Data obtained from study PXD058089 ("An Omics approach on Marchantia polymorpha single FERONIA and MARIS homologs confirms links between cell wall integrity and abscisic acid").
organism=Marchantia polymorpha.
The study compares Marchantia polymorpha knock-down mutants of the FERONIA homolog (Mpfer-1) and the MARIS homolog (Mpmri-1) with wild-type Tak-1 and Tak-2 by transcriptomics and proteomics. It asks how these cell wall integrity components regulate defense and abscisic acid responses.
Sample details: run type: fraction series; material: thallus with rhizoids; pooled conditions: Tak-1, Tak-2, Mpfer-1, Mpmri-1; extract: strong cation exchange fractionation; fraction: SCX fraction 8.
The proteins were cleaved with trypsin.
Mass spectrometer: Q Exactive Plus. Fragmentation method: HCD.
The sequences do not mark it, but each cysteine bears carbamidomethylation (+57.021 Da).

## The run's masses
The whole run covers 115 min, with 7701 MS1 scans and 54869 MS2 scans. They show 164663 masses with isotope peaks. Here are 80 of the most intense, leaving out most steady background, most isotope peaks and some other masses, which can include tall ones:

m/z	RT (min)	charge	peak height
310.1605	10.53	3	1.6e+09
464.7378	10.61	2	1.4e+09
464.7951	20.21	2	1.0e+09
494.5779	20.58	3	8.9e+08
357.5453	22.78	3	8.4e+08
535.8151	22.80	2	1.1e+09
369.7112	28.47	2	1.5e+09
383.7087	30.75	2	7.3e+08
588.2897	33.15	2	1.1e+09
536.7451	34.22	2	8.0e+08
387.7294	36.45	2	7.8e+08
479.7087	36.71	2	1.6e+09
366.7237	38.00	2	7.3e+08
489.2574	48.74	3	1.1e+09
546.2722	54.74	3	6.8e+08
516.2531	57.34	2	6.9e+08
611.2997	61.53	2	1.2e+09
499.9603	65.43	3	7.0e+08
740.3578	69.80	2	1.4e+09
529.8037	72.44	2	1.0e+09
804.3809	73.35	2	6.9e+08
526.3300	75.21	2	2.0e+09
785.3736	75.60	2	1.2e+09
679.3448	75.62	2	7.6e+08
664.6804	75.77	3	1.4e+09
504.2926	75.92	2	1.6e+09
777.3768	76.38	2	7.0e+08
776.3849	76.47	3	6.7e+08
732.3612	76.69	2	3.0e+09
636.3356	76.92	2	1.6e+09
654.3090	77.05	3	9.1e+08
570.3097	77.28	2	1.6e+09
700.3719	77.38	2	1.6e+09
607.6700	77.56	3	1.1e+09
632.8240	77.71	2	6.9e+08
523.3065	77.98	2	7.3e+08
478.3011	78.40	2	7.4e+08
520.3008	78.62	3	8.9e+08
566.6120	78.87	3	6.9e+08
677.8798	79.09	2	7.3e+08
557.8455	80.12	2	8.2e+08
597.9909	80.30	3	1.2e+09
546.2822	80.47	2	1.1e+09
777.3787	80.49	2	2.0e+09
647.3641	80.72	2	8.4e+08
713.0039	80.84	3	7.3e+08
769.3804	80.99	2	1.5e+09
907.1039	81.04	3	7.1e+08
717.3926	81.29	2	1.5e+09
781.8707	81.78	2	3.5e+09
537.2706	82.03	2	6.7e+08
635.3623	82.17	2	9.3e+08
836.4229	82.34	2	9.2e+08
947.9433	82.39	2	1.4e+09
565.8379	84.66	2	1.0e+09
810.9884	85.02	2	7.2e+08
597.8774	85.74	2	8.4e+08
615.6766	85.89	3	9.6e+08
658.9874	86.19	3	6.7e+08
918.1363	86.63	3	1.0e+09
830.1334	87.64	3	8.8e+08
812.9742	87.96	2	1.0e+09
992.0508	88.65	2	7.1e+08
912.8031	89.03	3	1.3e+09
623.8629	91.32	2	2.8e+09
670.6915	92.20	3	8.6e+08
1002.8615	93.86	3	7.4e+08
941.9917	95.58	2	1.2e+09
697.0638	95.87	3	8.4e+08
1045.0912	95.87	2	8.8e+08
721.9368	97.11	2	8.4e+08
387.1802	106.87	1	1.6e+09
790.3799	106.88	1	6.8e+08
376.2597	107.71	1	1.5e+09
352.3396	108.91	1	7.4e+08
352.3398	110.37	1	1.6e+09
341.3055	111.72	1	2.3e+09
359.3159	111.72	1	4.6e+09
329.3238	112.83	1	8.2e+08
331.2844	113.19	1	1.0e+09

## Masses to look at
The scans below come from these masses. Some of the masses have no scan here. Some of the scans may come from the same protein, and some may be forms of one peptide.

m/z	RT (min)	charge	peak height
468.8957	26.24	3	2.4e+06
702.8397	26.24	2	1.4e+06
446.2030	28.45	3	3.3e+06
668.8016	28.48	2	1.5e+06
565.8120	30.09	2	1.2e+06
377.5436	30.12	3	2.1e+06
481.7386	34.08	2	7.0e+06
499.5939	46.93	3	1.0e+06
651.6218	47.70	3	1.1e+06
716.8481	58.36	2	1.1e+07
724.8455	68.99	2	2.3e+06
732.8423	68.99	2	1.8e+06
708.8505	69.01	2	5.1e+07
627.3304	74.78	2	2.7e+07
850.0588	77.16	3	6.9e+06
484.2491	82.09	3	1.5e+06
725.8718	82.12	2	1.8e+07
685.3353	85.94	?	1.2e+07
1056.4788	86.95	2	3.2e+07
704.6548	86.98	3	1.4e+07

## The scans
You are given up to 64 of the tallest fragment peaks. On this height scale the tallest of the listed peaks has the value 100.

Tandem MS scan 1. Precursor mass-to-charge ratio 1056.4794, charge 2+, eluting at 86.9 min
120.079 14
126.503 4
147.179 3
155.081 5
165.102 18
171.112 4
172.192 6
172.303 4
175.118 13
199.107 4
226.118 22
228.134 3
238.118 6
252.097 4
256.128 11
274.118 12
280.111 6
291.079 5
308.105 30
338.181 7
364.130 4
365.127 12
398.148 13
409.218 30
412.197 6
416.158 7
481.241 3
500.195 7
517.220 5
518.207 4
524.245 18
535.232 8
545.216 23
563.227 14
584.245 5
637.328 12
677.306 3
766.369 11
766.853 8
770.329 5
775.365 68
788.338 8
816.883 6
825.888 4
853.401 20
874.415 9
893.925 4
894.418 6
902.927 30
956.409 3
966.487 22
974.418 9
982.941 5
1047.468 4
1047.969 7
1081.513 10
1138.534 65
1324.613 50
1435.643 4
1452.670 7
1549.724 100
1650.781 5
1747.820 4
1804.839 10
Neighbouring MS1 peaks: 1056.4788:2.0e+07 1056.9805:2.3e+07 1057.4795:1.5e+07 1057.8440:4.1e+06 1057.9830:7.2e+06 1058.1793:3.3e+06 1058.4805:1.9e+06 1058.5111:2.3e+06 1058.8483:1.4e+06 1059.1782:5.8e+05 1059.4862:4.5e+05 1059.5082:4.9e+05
Assignment: FCGPTPQWGDLSEIDAYR
Reliability: 0.99
Source protein: C-type lectin domain-containing protein (Mp_3g13610, A0AAF6B0G3)
Fragment matches:
175.118 → y1+
338.181 → y2+
409.218 → y3+
524.245 → y4+
637.328 → y5+
766.369 → y6+
853.401 → y7+
966.487 → y8+
1081.513 → y9+
1138.534 → y10+
1324.613 → y11+
1452.670 → y12+
1549.724 → y13+
775.365 → y13++
1650.781 → y14+
825.888 → y14++
1747.820 → y15+
874.415 → y15++
1804.839 → y16+
902.927 → y16++
982.941 → y17++
308.105 → b2+
365.127 → b3+
563.227 → b5+
788.338 → b7+
974.418 → b8+
1435.643 → y12-NH3+
766.853 → y13-NH3++
816.883 → y14-H2O++
893.925 → y16-H2O++
894.418 → y16-NH3++
545.216 → b5-H2O+
770.329 → b7-H2O+
956.409 → b8-H2O+
280.111 → a2+
535.232 → a5+
1047.468 → precursor-H2O++
1047.969 → precursor-NH3++
155.081 → int(GP)
171.112 → int(PT-CO)
199.107 → int(PT)
226.118 → int(PQ)
238.118 → int(GPT-H2O)
256.128 → int(GPT)
412.197 → int(PQW)
416.158 → int(CGPT)
584.245 → int(PQWGD)
120.079 → imm(F)

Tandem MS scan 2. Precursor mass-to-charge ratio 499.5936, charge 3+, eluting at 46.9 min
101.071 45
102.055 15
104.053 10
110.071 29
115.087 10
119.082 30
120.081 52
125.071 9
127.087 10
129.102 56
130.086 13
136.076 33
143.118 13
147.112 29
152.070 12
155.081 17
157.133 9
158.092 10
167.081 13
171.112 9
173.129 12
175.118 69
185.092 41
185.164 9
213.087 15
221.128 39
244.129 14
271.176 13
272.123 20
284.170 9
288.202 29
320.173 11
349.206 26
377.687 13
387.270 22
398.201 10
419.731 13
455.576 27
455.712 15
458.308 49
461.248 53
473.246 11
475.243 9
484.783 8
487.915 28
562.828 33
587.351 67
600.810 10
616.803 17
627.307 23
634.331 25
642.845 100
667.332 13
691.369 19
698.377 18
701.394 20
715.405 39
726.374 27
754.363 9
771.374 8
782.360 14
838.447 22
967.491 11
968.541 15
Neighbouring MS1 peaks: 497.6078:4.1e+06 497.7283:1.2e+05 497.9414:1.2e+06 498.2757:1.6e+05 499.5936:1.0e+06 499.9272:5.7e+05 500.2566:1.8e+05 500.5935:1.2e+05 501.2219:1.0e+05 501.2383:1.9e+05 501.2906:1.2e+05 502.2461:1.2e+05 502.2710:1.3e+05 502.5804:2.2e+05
Assignment: DPCRPGVQEAVLR
Reliability: 0.99
Source protein: a variant or close relative of Calcium-transporting ATPase (Mp_6g04050, A0AAF6BNC2)
Fragment matches:
175.118 → y1+
288.202 → y2+
387.270 → y3+
458.308 → y4+
587.351 → y5+
715.405 → y6+
968.541 → y9+
484.783 → y9++
562.828 → y10++
642.845 → y11++
691.369 → y12++
461.248 → y12+++
213.087 → b2+
782.360 → b7+
455.712 → b8++
158.092 → y1-NH3+
271.176 → y2-NH3+
698.377 → y6-NH3+
349.206 → y6-H2O++
634.331 → y11-NH3++
185.092 → a2+
754.363 → a7+
127.087 → int(PG-CO)
143.118 → int(AV-CO)
155.081 → int(PG)
171.112 → int(AV)
667.332 → int(PCRPGV)
101.071 → imm(Q)
102.055 → imm(E)

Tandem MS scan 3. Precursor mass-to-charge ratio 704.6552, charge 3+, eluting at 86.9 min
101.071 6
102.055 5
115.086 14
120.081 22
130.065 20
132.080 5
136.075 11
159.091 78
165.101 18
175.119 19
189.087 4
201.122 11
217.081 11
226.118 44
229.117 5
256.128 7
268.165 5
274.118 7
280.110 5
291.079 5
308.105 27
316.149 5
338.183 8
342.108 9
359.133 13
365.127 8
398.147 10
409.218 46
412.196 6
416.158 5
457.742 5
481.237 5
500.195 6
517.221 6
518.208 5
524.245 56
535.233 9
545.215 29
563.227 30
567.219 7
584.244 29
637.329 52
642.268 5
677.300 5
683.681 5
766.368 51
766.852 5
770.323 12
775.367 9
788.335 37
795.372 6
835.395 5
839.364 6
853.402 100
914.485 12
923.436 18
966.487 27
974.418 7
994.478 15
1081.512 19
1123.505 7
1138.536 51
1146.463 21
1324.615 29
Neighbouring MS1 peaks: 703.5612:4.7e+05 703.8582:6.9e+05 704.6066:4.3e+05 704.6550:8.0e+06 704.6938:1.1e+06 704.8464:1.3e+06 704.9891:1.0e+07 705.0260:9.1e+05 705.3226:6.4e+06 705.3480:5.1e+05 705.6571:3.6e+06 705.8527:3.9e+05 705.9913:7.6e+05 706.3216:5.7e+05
Same neutral mass as scan 1, at another charge and at about the same time. Recurring here: scan 1's y5+, y6+, y7+, y8+, y9+, y10+, y11+ and y13++.
Assignment: FCGPTPQWGDLSEIDAYR
Reliability: 0.99
Source protein: C-type lectin domain-containing protein (Mp_3g13610, A0AAF6B0G3)
Fragment matches:
175.119 → y1+
338.183 → y2+
409.218 → y3+
524.245 → y4+
637.329 → y5+
766.368 → y6+
853.402 → y7+
966.487 → y8+
1081.512 → y9+
1138.536 → y10+
1324.615 → y11+
775.367 → y13++
308.105 → b2+
365.127 → b3+
563.227 → b5+
788.335 → b7+
974.418 → b8+
1146.463 → b10+
835.395 → y7-H2O+
766.852 → y13-NH3++
545.215 → b5-H2O+
642.268 → b6-H2O+
770.323 → b7-H2O+
280.110 → a2+
535.233 → a5+
189.087 → int(SE-CO)
201.122 → int(LS)
217.081 → int(SE)
226.118 → int(PQ)
229.117 → int(DL)
256.128 → int(GPT)
316.149 → int(DLS)
359.133 → int(WGD)
412.196 → int(PQW)
416.158 → int(CGPT)
584.244 → int(PQWGD)
101.071 → imm(Q)
102.055 → imm(E)
120.081 → imm(F)
136.075 → imm(Y)
159.091 → imm(W)

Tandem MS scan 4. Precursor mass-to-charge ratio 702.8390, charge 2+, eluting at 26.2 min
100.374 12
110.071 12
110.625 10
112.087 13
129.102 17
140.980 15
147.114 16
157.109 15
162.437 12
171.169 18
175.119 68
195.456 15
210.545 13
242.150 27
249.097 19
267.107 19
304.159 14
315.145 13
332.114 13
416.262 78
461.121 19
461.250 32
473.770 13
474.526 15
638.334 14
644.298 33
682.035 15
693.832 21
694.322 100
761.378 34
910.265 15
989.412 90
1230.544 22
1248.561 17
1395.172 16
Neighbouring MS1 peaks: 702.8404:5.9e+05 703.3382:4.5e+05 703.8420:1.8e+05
Assignment: RGVSEDETDIQR
Reliability: 0.90
Source protein: Calcium-transporting ATPase (Mp_6g04050, A0AAF6BNC2)
Fragment matches:
175.119 → y1+
416.262 → y3+
761.378 → y6+
1248.561 → y11+
644.298 → b6+
989.412 → b9+
1230.544 → b11+
157.109 → y1-H2O+
693.832 → precursor-H2O++
694.322 → precursor-NH3++
242.150 → int(IQ)
112.087 → imm(R-NH3)

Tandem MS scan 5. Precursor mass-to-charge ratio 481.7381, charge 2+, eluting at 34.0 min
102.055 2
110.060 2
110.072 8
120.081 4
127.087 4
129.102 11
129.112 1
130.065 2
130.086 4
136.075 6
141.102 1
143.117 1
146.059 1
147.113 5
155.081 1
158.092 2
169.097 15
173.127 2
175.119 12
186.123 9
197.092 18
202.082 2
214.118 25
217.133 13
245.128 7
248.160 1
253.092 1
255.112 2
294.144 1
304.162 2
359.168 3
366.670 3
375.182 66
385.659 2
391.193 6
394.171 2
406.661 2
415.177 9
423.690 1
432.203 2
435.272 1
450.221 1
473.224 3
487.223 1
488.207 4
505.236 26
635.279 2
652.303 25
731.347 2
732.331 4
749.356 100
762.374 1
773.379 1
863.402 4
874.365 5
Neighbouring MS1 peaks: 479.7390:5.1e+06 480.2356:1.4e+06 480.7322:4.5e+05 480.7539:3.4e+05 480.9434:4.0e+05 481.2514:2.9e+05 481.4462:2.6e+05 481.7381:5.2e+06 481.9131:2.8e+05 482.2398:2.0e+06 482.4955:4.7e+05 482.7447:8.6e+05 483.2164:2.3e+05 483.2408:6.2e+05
Assignment: VNPFNSER
Reliability: 0.99
Source protein: Calcium-transporting ATPase (Mp_6g04050, A0AAF6BNC2)
Fragment matches:
175.119 → y1+
304.162 → y2+
391.193 → y3+
505.236 → y4+
652.303 → y5+
749.356 → y6+
375.182 → y6++
863.402 → y7+
432.203 → y7++
214.118 → b2+
158.092 → y1-NH3+
487.223 → y4-H2O+
488.207 → y4-NH3+
635.279 → y5-NH3+
731.347 → y6-H2O+
732.331 → y6-NH3+
366.670 → y6-NH3++
423.690 → y7-NH3++
197.092 → b2-NH3+
294.144 → b3-NH3+
186.123 → a2+
473.224 → precursor-NH3++
202.082 → int(NS)
217.133 → int(PF-CO)
245.128 → int(PF)
359.168 → int(NPF)
102.055 → imm(E)
120.081 → imm(F)
129.112 → imm(R)

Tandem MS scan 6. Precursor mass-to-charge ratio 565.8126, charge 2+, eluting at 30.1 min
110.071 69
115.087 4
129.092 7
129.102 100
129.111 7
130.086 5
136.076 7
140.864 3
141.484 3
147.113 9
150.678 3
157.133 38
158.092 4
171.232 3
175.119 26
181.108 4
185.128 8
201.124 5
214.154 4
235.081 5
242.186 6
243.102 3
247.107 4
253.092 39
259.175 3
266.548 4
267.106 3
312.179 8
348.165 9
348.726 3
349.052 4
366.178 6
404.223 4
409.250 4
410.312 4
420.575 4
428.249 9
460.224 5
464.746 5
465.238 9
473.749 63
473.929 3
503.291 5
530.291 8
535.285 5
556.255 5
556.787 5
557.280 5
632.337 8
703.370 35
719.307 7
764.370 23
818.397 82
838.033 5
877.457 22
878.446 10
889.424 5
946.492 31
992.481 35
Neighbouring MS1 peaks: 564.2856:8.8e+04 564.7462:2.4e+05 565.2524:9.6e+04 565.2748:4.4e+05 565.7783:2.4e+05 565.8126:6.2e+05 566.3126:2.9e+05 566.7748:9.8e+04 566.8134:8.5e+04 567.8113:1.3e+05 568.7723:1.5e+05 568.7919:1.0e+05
Assignment: ALKDAENTLR
Reliability: 0.98
Source protein: Uncharacterized protein (Mp_7g09890, A0AAF6BXX3)
Fragment matches:
175.119 → y1+
503.291 → y4+
632.337 → y5+
703.370 → y6+
818.397 → y7+
946.492 → y8+
473.749 → y8++
530.291 → y9++
185.128 → b2+
428.249 → b4+
158.092 → y1-NH3+
464.746 → y8-H2O++
465.238 → y8-NH3++
157.133 → a2+
242.186 → int(LK)
129.111 → imm(R)

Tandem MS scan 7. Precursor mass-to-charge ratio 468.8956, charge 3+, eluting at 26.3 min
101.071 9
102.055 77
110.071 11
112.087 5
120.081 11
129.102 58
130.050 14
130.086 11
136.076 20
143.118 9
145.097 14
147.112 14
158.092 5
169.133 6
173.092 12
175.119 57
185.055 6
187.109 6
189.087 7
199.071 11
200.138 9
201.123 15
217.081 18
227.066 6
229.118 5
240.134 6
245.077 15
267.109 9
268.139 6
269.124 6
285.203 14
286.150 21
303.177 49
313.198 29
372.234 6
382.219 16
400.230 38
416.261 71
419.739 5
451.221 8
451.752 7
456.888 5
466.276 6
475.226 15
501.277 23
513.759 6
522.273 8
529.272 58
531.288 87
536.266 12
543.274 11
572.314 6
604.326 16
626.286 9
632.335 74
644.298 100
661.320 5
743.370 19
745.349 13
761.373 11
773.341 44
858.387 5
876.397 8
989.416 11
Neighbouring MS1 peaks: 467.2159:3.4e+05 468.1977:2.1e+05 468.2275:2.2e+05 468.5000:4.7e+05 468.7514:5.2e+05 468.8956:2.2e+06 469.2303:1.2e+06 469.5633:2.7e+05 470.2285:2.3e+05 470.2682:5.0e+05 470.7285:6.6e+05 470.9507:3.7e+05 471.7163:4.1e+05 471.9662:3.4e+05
The same neutral mass as scan 4, in a different charge state and at about the same time. Recurring here: scan 4's b6+, b9+, y1+, y3+ and y6+.
Assignment: RGVSEDETDIQR
Reliability: 0.99
Source protein: Calcium-transporting ATPase (Mp_6g04050, A0AAF6BNC2)
Fragment matches:
175.119 → y1+
303.177 → y2+
416.261 → y3+
531.288 → y4+
632.335 → y5+
761.373 → y6+
876.397 → y7+
313.198 → b3+
400.230 → b4+
529.272 → b5+
644.298 → b6+
773.341 → b7+
989.416 → b9+
158.092 → y1-NH3+
286.150 → y2-NH3+
743.370 → y6-H2O+
858.387 → y7-H2O+
382.219 → b4-H2O+
626.286 → b6-H2O+
285.203 → a3+
372.234 → a4+
501.277 → a5+
745.349 → a7+
187.109 → int(VS)
189.087 → int(SE-CO)
199.071 → int(SE-H2O)
201.123 → int(DI-CO)
217.081 → int(SE)
227.066 → int(ED-H2O)
229.118 → int(DI)
245.077 → int(ED)
101.071 → imm(Q)
102.055 → imm(E)
112.087 → imm(R-NH3)

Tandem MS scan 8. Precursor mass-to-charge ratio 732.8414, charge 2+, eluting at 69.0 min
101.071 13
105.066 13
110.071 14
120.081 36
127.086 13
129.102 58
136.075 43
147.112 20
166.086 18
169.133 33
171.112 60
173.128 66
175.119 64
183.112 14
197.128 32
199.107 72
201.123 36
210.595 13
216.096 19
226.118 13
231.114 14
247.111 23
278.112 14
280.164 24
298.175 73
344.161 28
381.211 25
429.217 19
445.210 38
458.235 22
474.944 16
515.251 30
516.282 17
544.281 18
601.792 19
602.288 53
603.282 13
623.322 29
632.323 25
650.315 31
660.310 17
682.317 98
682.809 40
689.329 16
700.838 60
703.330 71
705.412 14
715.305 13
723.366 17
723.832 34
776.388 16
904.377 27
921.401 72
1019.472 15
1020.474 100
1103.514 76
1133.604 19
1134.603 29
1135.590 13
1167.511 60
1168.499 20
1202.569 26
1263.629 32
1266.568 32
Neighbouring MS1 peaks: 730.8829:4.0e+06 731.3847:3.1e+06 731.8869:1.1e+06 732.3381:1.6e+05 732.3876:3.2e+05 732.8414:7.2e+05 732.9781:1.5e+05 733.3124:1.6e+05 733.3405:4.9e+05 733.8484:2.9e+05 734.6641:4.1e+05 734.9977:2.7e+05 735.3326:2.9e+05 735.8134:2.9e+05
Assignment: TPVM(ox)VW(diox)TSGGPER
Reliability: 0.90
Source protein: C-type lectin domain-containing protein (Mp_3g13610, A0AAF6B0G3)
Fragment matches:
175.119 → y1+
458.235 → y4+
515.251 → y5+
602.288 → y6+
703.330 → y7+
921.401 → y8+
1020.474 → y9+
1167.511 → y10+
1266.568 → y11+
682.317 → y12++
199.107 → b2+
298.175 → b3+
445.210 → b4+
544.281 → b5+
904.377 → y8-NH3+
1103.514 → y10-CH4SO+
1202.569 → y11-CH4SO+
650.315 → y12-CH4SO++
280.164 → b3-H2O+
381.211 → b4-CH4SO+
171.112 → a2+
516.282 → a5+
700.838 → precursor-CH4SO++
723.832 → precursor-H2O++
169.133 → int(PV-CO)
197.128 → int(PV)
247.111 → int(VM(ox))
344.161 → int(PVM(ox))

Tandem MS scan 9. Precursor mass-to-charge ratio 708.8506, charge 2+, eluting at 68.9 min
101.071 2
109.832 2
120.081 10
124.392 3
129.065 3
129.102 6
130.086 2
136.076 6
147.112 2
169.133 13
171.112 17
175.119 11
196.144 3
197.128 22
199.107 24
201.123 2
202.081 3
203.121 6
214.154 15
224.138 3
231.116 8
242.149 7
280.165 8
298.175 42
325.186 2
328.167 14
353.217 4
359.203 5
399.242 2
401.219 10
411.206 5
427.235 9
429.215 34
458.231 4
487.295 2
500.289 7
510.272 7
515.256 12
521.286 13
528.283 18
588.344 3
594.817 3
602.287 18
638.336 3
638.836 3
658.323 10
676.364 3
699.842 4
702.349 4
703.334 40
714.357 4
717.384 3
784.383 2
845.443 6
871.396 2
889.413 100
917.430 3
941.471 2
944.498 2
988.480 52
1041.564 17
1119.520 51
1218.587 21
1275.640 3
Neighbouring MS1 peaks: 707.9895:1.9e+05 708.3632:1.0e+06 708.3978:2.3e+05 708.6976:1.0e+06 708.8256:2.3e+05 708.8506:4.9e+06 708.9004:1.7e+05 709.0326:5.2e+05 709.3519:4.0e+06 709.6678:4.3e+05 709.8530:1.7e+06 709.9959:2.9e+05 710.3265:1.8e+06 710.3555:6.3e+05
Relative to scan 8, the neutral mass is about 47.98 Da lighter. The peaks in common include that scan's b2+, b3+, y1+, y4+, y5+, y6+ and y7+. Shifted by that mass, divided by the ion's charge: that scan's y10+ to 1119.520, y11+ to 1218.587, y12++ to 658.323.
Assignment: TPVMVWTSGGPER
Reliability: 0.99
Source protein: C-type lectin domain-containing protein (Mp_3g13610, A0AAF6B0G3)
Fragment matches:
175.119 → y1+
458.231 → y4+
515.256 → y5+
602.287 → y6+
703.334 → y7+
889.413 → y8+
988.480 → y9+
1119.520 → y10+
1218.587 → y11+
658.323 → y12++
199.107 → b2+
298.175 → b3+
429.215 → b4+
528.283 → b5+
714.357 → b6+
871.396 → y8-H2O+
280.165 → b3-H2O+
411.206 → b4-H2O+
510.272 → b5-H2O+
171.112 → a2+
401.219 → a4+
500.289 → a5+
699.842 → precursor-H2O++
169.133 → int(PV-CO)
197.128 → int(PV)
202.081 → int(SGG)
203.121 → int(VM-CO)
231.116 → int(VM)
328.167 → int(PVM)
427.235 → int(PVMV)

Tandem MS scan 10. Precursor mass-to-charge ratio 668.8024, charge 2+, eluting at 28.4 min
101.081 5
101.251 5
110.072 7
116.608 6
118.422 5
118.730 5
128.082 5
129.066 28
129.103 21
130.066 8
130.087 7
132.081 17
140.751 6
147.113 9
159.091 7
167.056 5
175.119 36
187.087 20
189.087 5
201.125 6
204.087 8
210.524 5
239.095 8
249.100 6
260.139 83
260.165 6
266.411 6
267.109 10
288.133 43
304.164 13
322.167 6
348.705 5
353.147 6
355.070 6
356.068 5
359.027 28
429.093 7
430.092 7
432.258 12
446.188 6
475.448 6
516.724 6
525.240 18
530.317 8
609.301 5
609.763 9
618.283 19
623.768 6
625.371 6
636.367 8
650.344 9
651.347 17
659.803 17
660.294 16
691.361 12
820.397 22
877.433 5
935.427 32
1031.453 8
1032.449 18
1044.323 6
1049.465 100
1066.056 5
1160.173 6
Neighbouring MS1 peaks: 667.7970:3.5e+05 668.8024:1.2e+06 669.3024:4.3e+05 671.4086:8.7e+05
Assignment: TWNDEQMKER
Reliability: 0.99
Source protein: Calcium-transporting ATPase (Mp_6g04050, A0AAF6BNC2)
Fragment matches:
175.119 → y1+
304.164 → y2+
432.258 → y3+
691.361 → y5+
820.397 → y6+
935.427 → y7+
1049.465 → y8+
525.240 → y8++
618.283 → y9++
288.133 → b2+
1031.453 → y8-H2O+
1032.449 → y8-NH3+
516.724 → y8-NH3++
609.763 → y9-NH3++
260.139 → a2+
659.803 → precursor-H2O++
660.294 → precursor-NH3++
159.091 → imm(W)

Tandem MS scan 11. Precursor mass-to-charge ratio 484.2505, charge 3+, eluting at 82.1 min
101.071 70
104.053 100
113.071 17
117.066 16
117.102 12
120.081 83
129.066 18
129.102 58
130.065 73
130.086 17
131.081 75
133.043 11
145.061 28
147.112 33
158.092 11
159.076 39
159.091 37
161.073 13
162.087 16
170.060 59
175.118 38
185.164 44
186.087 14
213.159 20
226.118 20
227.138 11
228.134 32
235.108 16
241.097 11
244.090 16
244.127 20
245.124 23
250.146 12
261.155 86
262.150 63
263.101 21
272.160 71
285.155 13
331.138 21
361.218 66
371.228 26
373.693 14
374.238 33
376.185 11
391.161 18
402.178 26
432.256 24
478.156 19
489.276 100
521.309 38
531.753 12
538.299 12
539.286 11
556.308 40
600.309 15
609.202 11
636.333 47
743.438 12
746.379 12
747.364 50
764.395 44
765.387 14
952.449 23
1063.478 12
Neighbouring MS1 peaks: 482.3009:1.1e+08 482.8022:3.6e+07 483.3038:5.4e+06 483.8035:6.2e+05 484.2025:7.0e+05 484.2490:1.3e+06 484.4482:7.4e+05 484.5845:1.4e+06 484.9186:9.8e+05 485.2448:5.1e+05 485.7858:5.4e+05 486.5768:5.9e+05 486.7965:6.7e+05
Assignment: SAIVQGMQDFLNK
Reliability: 0.99
Source protein: Uncharacterized protein (Mp_7g09890, A0AAF6BXX3)
Fragment matches:
147.112 → y1+
261.155 → y2+
131.081 → y2++
374.238 → y3+
521.309 → y4+
636.333 → y5+
764.395 → y6+
952.449 → y8+
159.076 → b2+
272.160 → b3+
371.228 → b4+
556.308 → b6+
129.102 → y1-H2O+
130.086 → y1-NH3+
244.127 → y2-NH3+
746.379 → y6-H2O+
747.364 → y6-NH3+
373.693 → y6-H2O++
1063.478 → y9-NH3+
531.753 → y9-H2O++
538.299 → b6-H2O+
539.286 → b6-NH3+
158.092 → int(QG-CO)
185.164 → int(IV-CO)
186.087 → int(QG)
213.159 → int(IV)
228.134 → int(VQ)
235.108 → int(DF-CO)
244.090 → int(QD)
263.101 → int(DF)
285.155 → int(VQG)
376.185 → int(DFL)
391.161 → int(QDF)
101.071 → imm(Q)
104.053 → imm(M)
120.081 → imm(F)

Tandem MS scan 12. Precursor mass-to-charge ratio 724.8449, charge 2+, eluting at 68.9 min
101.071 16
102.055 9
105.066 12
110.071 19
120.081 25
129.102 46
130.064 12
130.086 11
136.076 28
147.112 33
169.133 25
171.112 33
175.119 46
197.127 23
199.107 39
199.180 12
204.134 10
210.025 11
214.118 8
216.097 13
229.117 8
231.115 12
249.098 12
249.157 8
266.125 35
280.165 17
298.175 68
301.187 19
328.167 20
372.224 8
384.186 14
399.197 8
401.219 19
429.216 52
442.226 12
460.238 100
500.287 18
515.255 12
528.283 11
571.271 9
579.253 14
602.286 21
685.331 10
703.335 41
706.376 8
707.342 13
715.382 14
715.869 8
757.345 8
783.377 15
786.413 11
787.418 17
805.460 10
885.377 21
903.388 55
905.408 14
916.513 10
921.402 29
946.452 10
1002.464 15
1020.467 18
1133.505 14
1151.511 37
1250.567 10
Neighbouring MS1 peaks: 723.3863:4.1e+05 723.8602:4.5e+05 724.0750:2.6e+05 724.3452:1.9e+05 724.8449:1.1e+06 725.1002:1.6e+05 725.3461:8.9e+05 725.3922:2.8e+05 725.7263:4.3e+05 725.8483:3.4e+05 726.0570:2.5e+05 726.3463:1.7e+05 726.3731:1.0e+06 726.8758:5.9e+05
Compared with scan 8, the neutral mass is about 15.99 Da lighter. Recurring here: that scan's b2+, b3+, y1+, y5+, y6+, y7+, y8+ and y9+. Shifted by that mass: scan 8's b4+ to 429.216, b5+ to 528.283, y10+ to 1151.511, y11+ to 1250.567.
Assignment: TPVMVW(diox)TSGGPER
Reliability: 0.90
Source protein: C-type lectin domain-containing protein (Mp_3g13610, A0AAF6B0G3)
Fragment matches:
175.119 → y1+
515.255 → y5+
602.286 → y6+
703.335 → y7+
921.402 → y8+
1020.467 → y9+
1151.511 → y10+
1250.567 → y11+
199.107 → b2+
298.175 → b3+
429.216 → b4+
528.283 → b5+
384.186 → y3-NH3+
685.331 → y7-H2O+
903.388 → y8-H2O+
1002.464 → y9-H2O+
1133.505 → y10-H2O+
280.165 → b3-H2O+
171.112 → a2+
401.219 → a4+
500.287 → a5+
169.133 → int(PV-CO)
197.127 → int(PV)
231.115 → int(VM)
328.167 → int(PVM)
102.055 → imm(E)

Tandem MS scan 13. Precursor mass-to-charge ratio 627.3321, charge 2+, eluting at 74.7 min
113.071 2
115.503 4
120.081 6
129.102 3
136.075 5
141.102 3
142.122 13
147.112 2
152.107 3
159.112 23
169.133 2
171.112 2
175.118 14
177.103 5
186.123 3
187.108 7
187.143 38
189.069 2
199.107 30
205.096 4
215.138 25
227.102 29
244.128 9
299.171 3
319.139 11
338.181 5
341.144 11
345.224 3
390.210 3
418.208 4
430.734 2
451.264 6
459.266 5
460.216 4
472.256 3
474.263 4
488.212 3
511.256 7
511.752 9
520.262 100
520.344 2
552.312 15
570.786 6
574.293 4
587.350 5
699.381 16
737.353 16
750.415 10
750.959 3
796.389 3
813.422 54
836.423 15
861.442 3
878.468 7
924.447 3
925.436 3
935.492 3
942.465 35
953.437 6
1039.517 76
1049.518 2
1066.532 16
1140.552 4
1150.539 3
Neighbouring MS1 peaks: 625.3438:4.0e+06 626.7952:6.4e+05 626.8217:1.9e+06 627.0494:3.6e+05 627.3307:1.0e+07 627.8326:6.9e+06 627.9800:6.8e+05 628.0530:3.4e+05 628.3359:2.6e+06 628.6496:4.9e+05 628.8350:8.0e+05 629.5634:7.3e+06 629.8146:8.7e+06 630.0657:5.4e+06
Assignment: ITPENFTLYR
Reliability: 0.99
Source protein: Calcium-transporting ATPase (Mp_6g04050, A0AAF6BNC2)
Fragment matches:
175.118 → y1+
338.181 → y2+
451.264 → y3+
552.312 → y4+
699.381 → y5+
813.422 → y6+
942.465 → y7+
1039.517 → y8+
520.262 → y8++
570.786 → y9++
215.138 → b2+
796.389 → y6-NH3+
924.447 → y7-H2O+
925.436 → y7-NH3+
511.256 → y8-H2O++
511.752 → y8-NH3++
187.143 → a2+
171.112 → int(TP-CO)
199.107 → int(TP)
227.102 → int(PE)
341.144 → int(PEN)
488.212 → int(PENF)
120.081 → imm(F)
136.075 → imm(Y)
Probable co-eluting peptide: GFNVVYDINGR (2+, m/z 627.32): b2+ 205.096, b3+ 319.139, b4+ 418.208, y4+ 459.266, y5+ 574.293, y6+ 737.353, y7+ 836.423, y8+ 935.492

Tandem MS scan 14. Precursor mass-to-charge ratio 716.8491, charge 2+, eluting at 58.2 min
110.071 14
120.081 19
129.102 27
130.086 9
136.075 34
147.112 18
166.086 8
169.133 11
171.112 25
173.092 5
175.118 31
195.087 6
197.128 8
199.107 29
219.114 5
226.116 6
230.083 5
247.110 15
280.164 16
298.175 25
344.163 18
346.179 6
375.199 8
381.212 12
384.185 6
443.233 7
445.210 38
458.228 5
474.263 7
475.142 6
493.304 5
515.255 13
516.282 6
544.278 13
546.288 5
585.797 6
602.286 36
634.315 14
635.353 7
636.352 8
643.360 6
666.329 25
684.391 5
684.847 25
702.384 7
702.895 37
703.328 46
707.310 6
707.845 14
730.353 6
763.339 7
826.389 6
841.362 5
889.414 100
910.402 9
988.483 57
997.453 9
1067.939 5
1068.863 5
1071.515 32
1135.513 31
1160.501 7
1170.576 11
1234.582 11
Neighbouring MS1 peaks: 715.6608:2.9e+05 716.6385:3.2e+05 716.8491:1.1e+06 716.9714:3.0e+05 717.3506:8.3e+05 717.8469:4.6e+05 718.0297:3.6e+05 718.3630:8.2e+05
Relative to scan 9, the neutral mass is about 16.00 Da heavier. The peaks in common include that scan's b3+, y1+, y4+, y5+, y6+, y7+, y8+ and y9+. Shifted by that mass: scan 9's b4+ to 445.210, b5+ to 544.278, b6+ to 730.353, y10+ to 1135.513, y11+ to 1234.582.
Assignment: TPVM(ox)VWTSGGPER
Reliability: 0.99
Source protein: C-type lectin domain-containing protein (Mp_3g13610, A0AAF6B0G3)
Fragment matches:
175.118 → y1+
458.228 → y4+
515.255 → y5+
602.286 → y6+
703.328 → y7+
889.414 → y8+
988.483 → y9+
1135.513 → y10+
1234.582 → y11+
666.329 → y12++
199.107 → b2+
298.175 → b3+
445.210 → b4+
544.278 → b5+
730.353 → b6+
384.185 → y3-NH3+
1071.515 → y10-CH4SO+
280.164 → b3-H2O+
381.212 → b4-CH4SO+
171.112 → a2+
516.282 → a5+
684.847 → precursor-CH4SO++
707.845 → precursor-H2O++
169.133 → int(PV-CO)
197.128 → int(PV)
219.114 → int(VM(ox)-CO)
247.110 → int(VM(ox))
344.163 → int(PVM(ox))
346.179 → int(VM(ox)V)
443.233 → int(PVM(ox)V)

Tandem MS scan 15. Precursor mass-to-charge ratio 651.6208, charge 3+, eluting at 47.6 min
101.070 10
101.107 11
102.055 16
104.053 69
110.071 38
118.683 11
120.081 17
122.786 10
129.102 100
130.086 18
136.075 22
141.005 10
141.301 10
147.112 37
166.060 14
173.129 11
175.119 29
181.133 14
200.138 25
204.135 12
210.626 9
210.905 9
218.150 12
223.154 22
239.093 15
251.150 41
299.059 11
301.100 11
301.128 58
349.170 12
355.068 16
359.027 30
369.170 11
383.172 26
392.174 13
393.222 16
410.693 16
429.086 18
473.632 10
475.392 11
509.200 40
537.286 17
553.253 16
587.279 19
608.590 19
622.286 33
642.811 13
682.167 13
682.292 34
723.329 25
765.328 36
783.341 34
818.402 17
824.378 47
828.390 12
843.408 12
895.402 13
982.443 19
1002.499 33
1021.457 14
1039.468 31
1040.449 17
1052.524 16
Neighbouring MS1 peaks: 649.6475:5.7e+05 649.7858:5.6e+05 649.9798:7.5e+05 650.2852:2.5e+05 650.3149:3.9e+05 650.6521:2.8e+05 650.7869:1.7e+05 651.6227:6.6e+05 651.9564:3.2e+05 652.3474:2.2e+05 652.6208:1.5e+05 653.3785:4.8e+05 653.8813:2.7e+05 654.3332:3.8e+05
Assignment: HLAACETMGSATTICSDK
Reliability: 0.99
Source protein: Calcium-transporting ATPase (Mp_6g04050, A0AAF6BNC2)
Fragment matches:
147.112 → y1+
349.170 → y3+
509.200 → y4+
622.286 → y5+
723.329 → y6+
824.378 → y7+
982.443 → y9+
1039.468 → y10+
251.150 → b2+
393.222 → b4+
553.253 → b5+
682.292 → b6+
783.341 → b7+
392.174 → b7++
129.102 → y1-H2O+
130.086 → y1-NH3+
1021.457 → y10-H2O+
765.328 → b7-H2O+
383.172 → b7-H2O++
223.154 → a2+
101.107 → imm(K)
102.055 → imm(E)
104.053 → imm(M)
110.071 → imm(H)

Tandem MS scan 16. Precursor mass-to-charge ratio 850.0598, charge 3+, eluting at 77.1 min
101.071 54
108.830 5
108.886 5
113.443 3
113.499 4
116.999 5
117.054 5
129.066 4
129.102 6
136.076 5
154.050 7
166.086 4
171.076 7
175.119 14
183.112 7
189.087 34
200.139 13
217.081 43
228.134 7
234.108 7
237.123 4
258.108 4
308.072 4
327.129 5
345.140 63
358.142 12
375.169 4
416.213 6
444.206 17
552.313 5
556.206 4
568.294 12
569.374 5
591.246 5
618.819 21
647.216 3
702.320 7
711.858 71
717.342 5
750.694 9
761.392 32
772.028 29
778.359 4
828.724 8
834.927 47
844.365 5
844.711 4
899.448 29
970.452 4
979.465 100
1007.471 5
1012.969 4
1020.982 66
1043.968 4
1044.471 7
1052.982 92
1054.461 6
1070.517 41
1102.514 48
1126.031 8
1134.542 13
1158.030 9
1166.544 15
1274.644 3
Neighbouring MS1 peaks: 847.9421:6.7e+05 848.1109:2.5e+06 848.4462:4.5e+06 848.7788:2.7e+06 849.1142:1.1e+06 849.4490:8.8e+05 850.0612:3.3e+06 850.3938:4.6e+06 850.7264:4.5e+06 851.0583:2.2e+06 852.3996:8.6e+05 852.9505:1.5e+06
Assignment: SEQVM(ox)CEFVWTRPNSETIYR
Reliability: 0.99
Source protein: C-type lectin domain-containing protein (Mp_3g13610, A0AAF6B0G3)
Fragment matches:
175.119 → y1+
552.313 → y4+
568.294 → y9++
618.819 → y10++
711.858 → y11++
761.392 → y12++
834.927 → y13++
899.448 → y14++
979.465 → y15++
1052.982 → y16++
1102.514 → y17++
1166.544 → y18++
217.081 → b2+
345.140 → b3+
444.206 → b4+
591.246 → b5+
970.452 → y15-H2O++
1020.982 → y16-CH4SO++
1043.968 → y16-H2O++
1044.471 → y16-NH3++
1070.517 → y17-CH4SO++
1134.542 → y18-CH4SO++
1158.030 → y18-NH3++
327.129 → b3-H2O+
189.087 → a2+
416.213 → a4+
828.724 → precursor-CH4SO+++
200.139 → int(QV-CO)
228.134 → int(QV)
258.108 → int(EQ)
308.072 → int(M(ox)C)
375.169 → int(QVM(ox))
101.071 → imm(Q)
136.076 → imm(Y)

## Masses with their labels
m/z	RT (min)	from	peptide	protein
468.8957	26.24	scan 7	RGVSEDETDIQR	Calcium-transporting ATPase (A0AAF6BNC2)
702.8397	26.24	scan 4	RGVSEDETDIQR	Calcium-transporting ATPase (A0AAF6BNC2)
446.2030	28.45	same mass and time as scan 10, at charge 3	TWNDEQMKER	Calcium-transporting ATPase (A0AAF6BNC2)
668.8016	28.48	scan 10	TWNDEQMKER	Calcium-transporting ATPase (A0AAF6BNC2)
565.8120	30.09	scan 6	ALKDAENTLR	Uncharacterized protein (A0AAF6BXX3)
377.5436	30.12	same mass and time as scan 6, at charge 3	ALKDAENTLR	Uncharacterized protein (A0AAF6BXX3)
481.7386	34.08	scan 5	VNPFNSER	Calcium-transporting ATPase (A0AAF6BNC2)
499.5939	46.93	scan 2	DPCRPGVQEAVLR	a variant or close relative of Calcium-transporting ATPase (A0AAF6BNC2)
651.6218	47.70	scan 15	HLAACETMGSATTICSDK	Calcium-transporting ATPase (A0AAF6BNC2)
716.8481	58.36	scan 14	TPVM(ox)VWTSGGPER	C-type lectin domain-containing protein (A0AAF6B0G3)
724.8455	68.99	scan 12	TPVMVW(diox)TSGGPER	C-type lectin domain-containing protein (A0AAF6B0G3)
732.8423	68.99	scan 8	TPVM(ox)VW(diox)TSGGPER	C-type lectin domain-containing protein (A0AAF6B0G3)
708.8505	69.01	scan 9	TPVMVWTSGGPER	C-type lectin domain-containing protein (A0AAF6B0G3)
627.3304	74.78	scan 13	ITPENFTLYR	Calcium-transporting ATPase (A0AAF6BNC2)
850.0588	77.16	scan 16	SEQVM(ox)CEFVWTRPNSETIYR	C-type lectin domain-containing protein (A0AAF6B0G3)
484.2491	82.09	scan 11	SAIVQGMQDFLNK	Uncharacterized protein (A0AAF6BXX3)
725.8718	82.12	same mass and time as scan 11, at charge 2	SAIVQGMQDFLNK	Uncharacterized protein (A0AAF6BXX3)
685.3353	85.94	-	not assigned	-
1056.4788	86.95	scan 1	FCGPTPQWGDLSEIDAYR	C-type lectin domain-containing protein (A0AAF6B0G3)
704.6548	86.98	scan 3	FCGPTPQWGDLSEIDAYR	C-type lectin domain-containing protein (A0AAF6B0G3)

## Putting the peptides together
- Scans 1, 3, 8, 9, 12, 14 and 16: 3 peptides of C-type lectin domain-containing protein (Mp_3g13610, A0AAF6B0G3). These scans cover residues 95-145 of its 205 residues.
- Scans 2, 4, 5, 7, 10, 13 and 15: 6 peptides of Calcium-transporting ATPase (Mp_6g04050, A0AAF6BNC2) or of its close relatives.
- Scans 6 and 11: 2 peptides of Uncharacterized protein (Mp_7g09890, A0AAF6BXX3). These scans cover residues 143-155 and 243-252 of its 333 residues.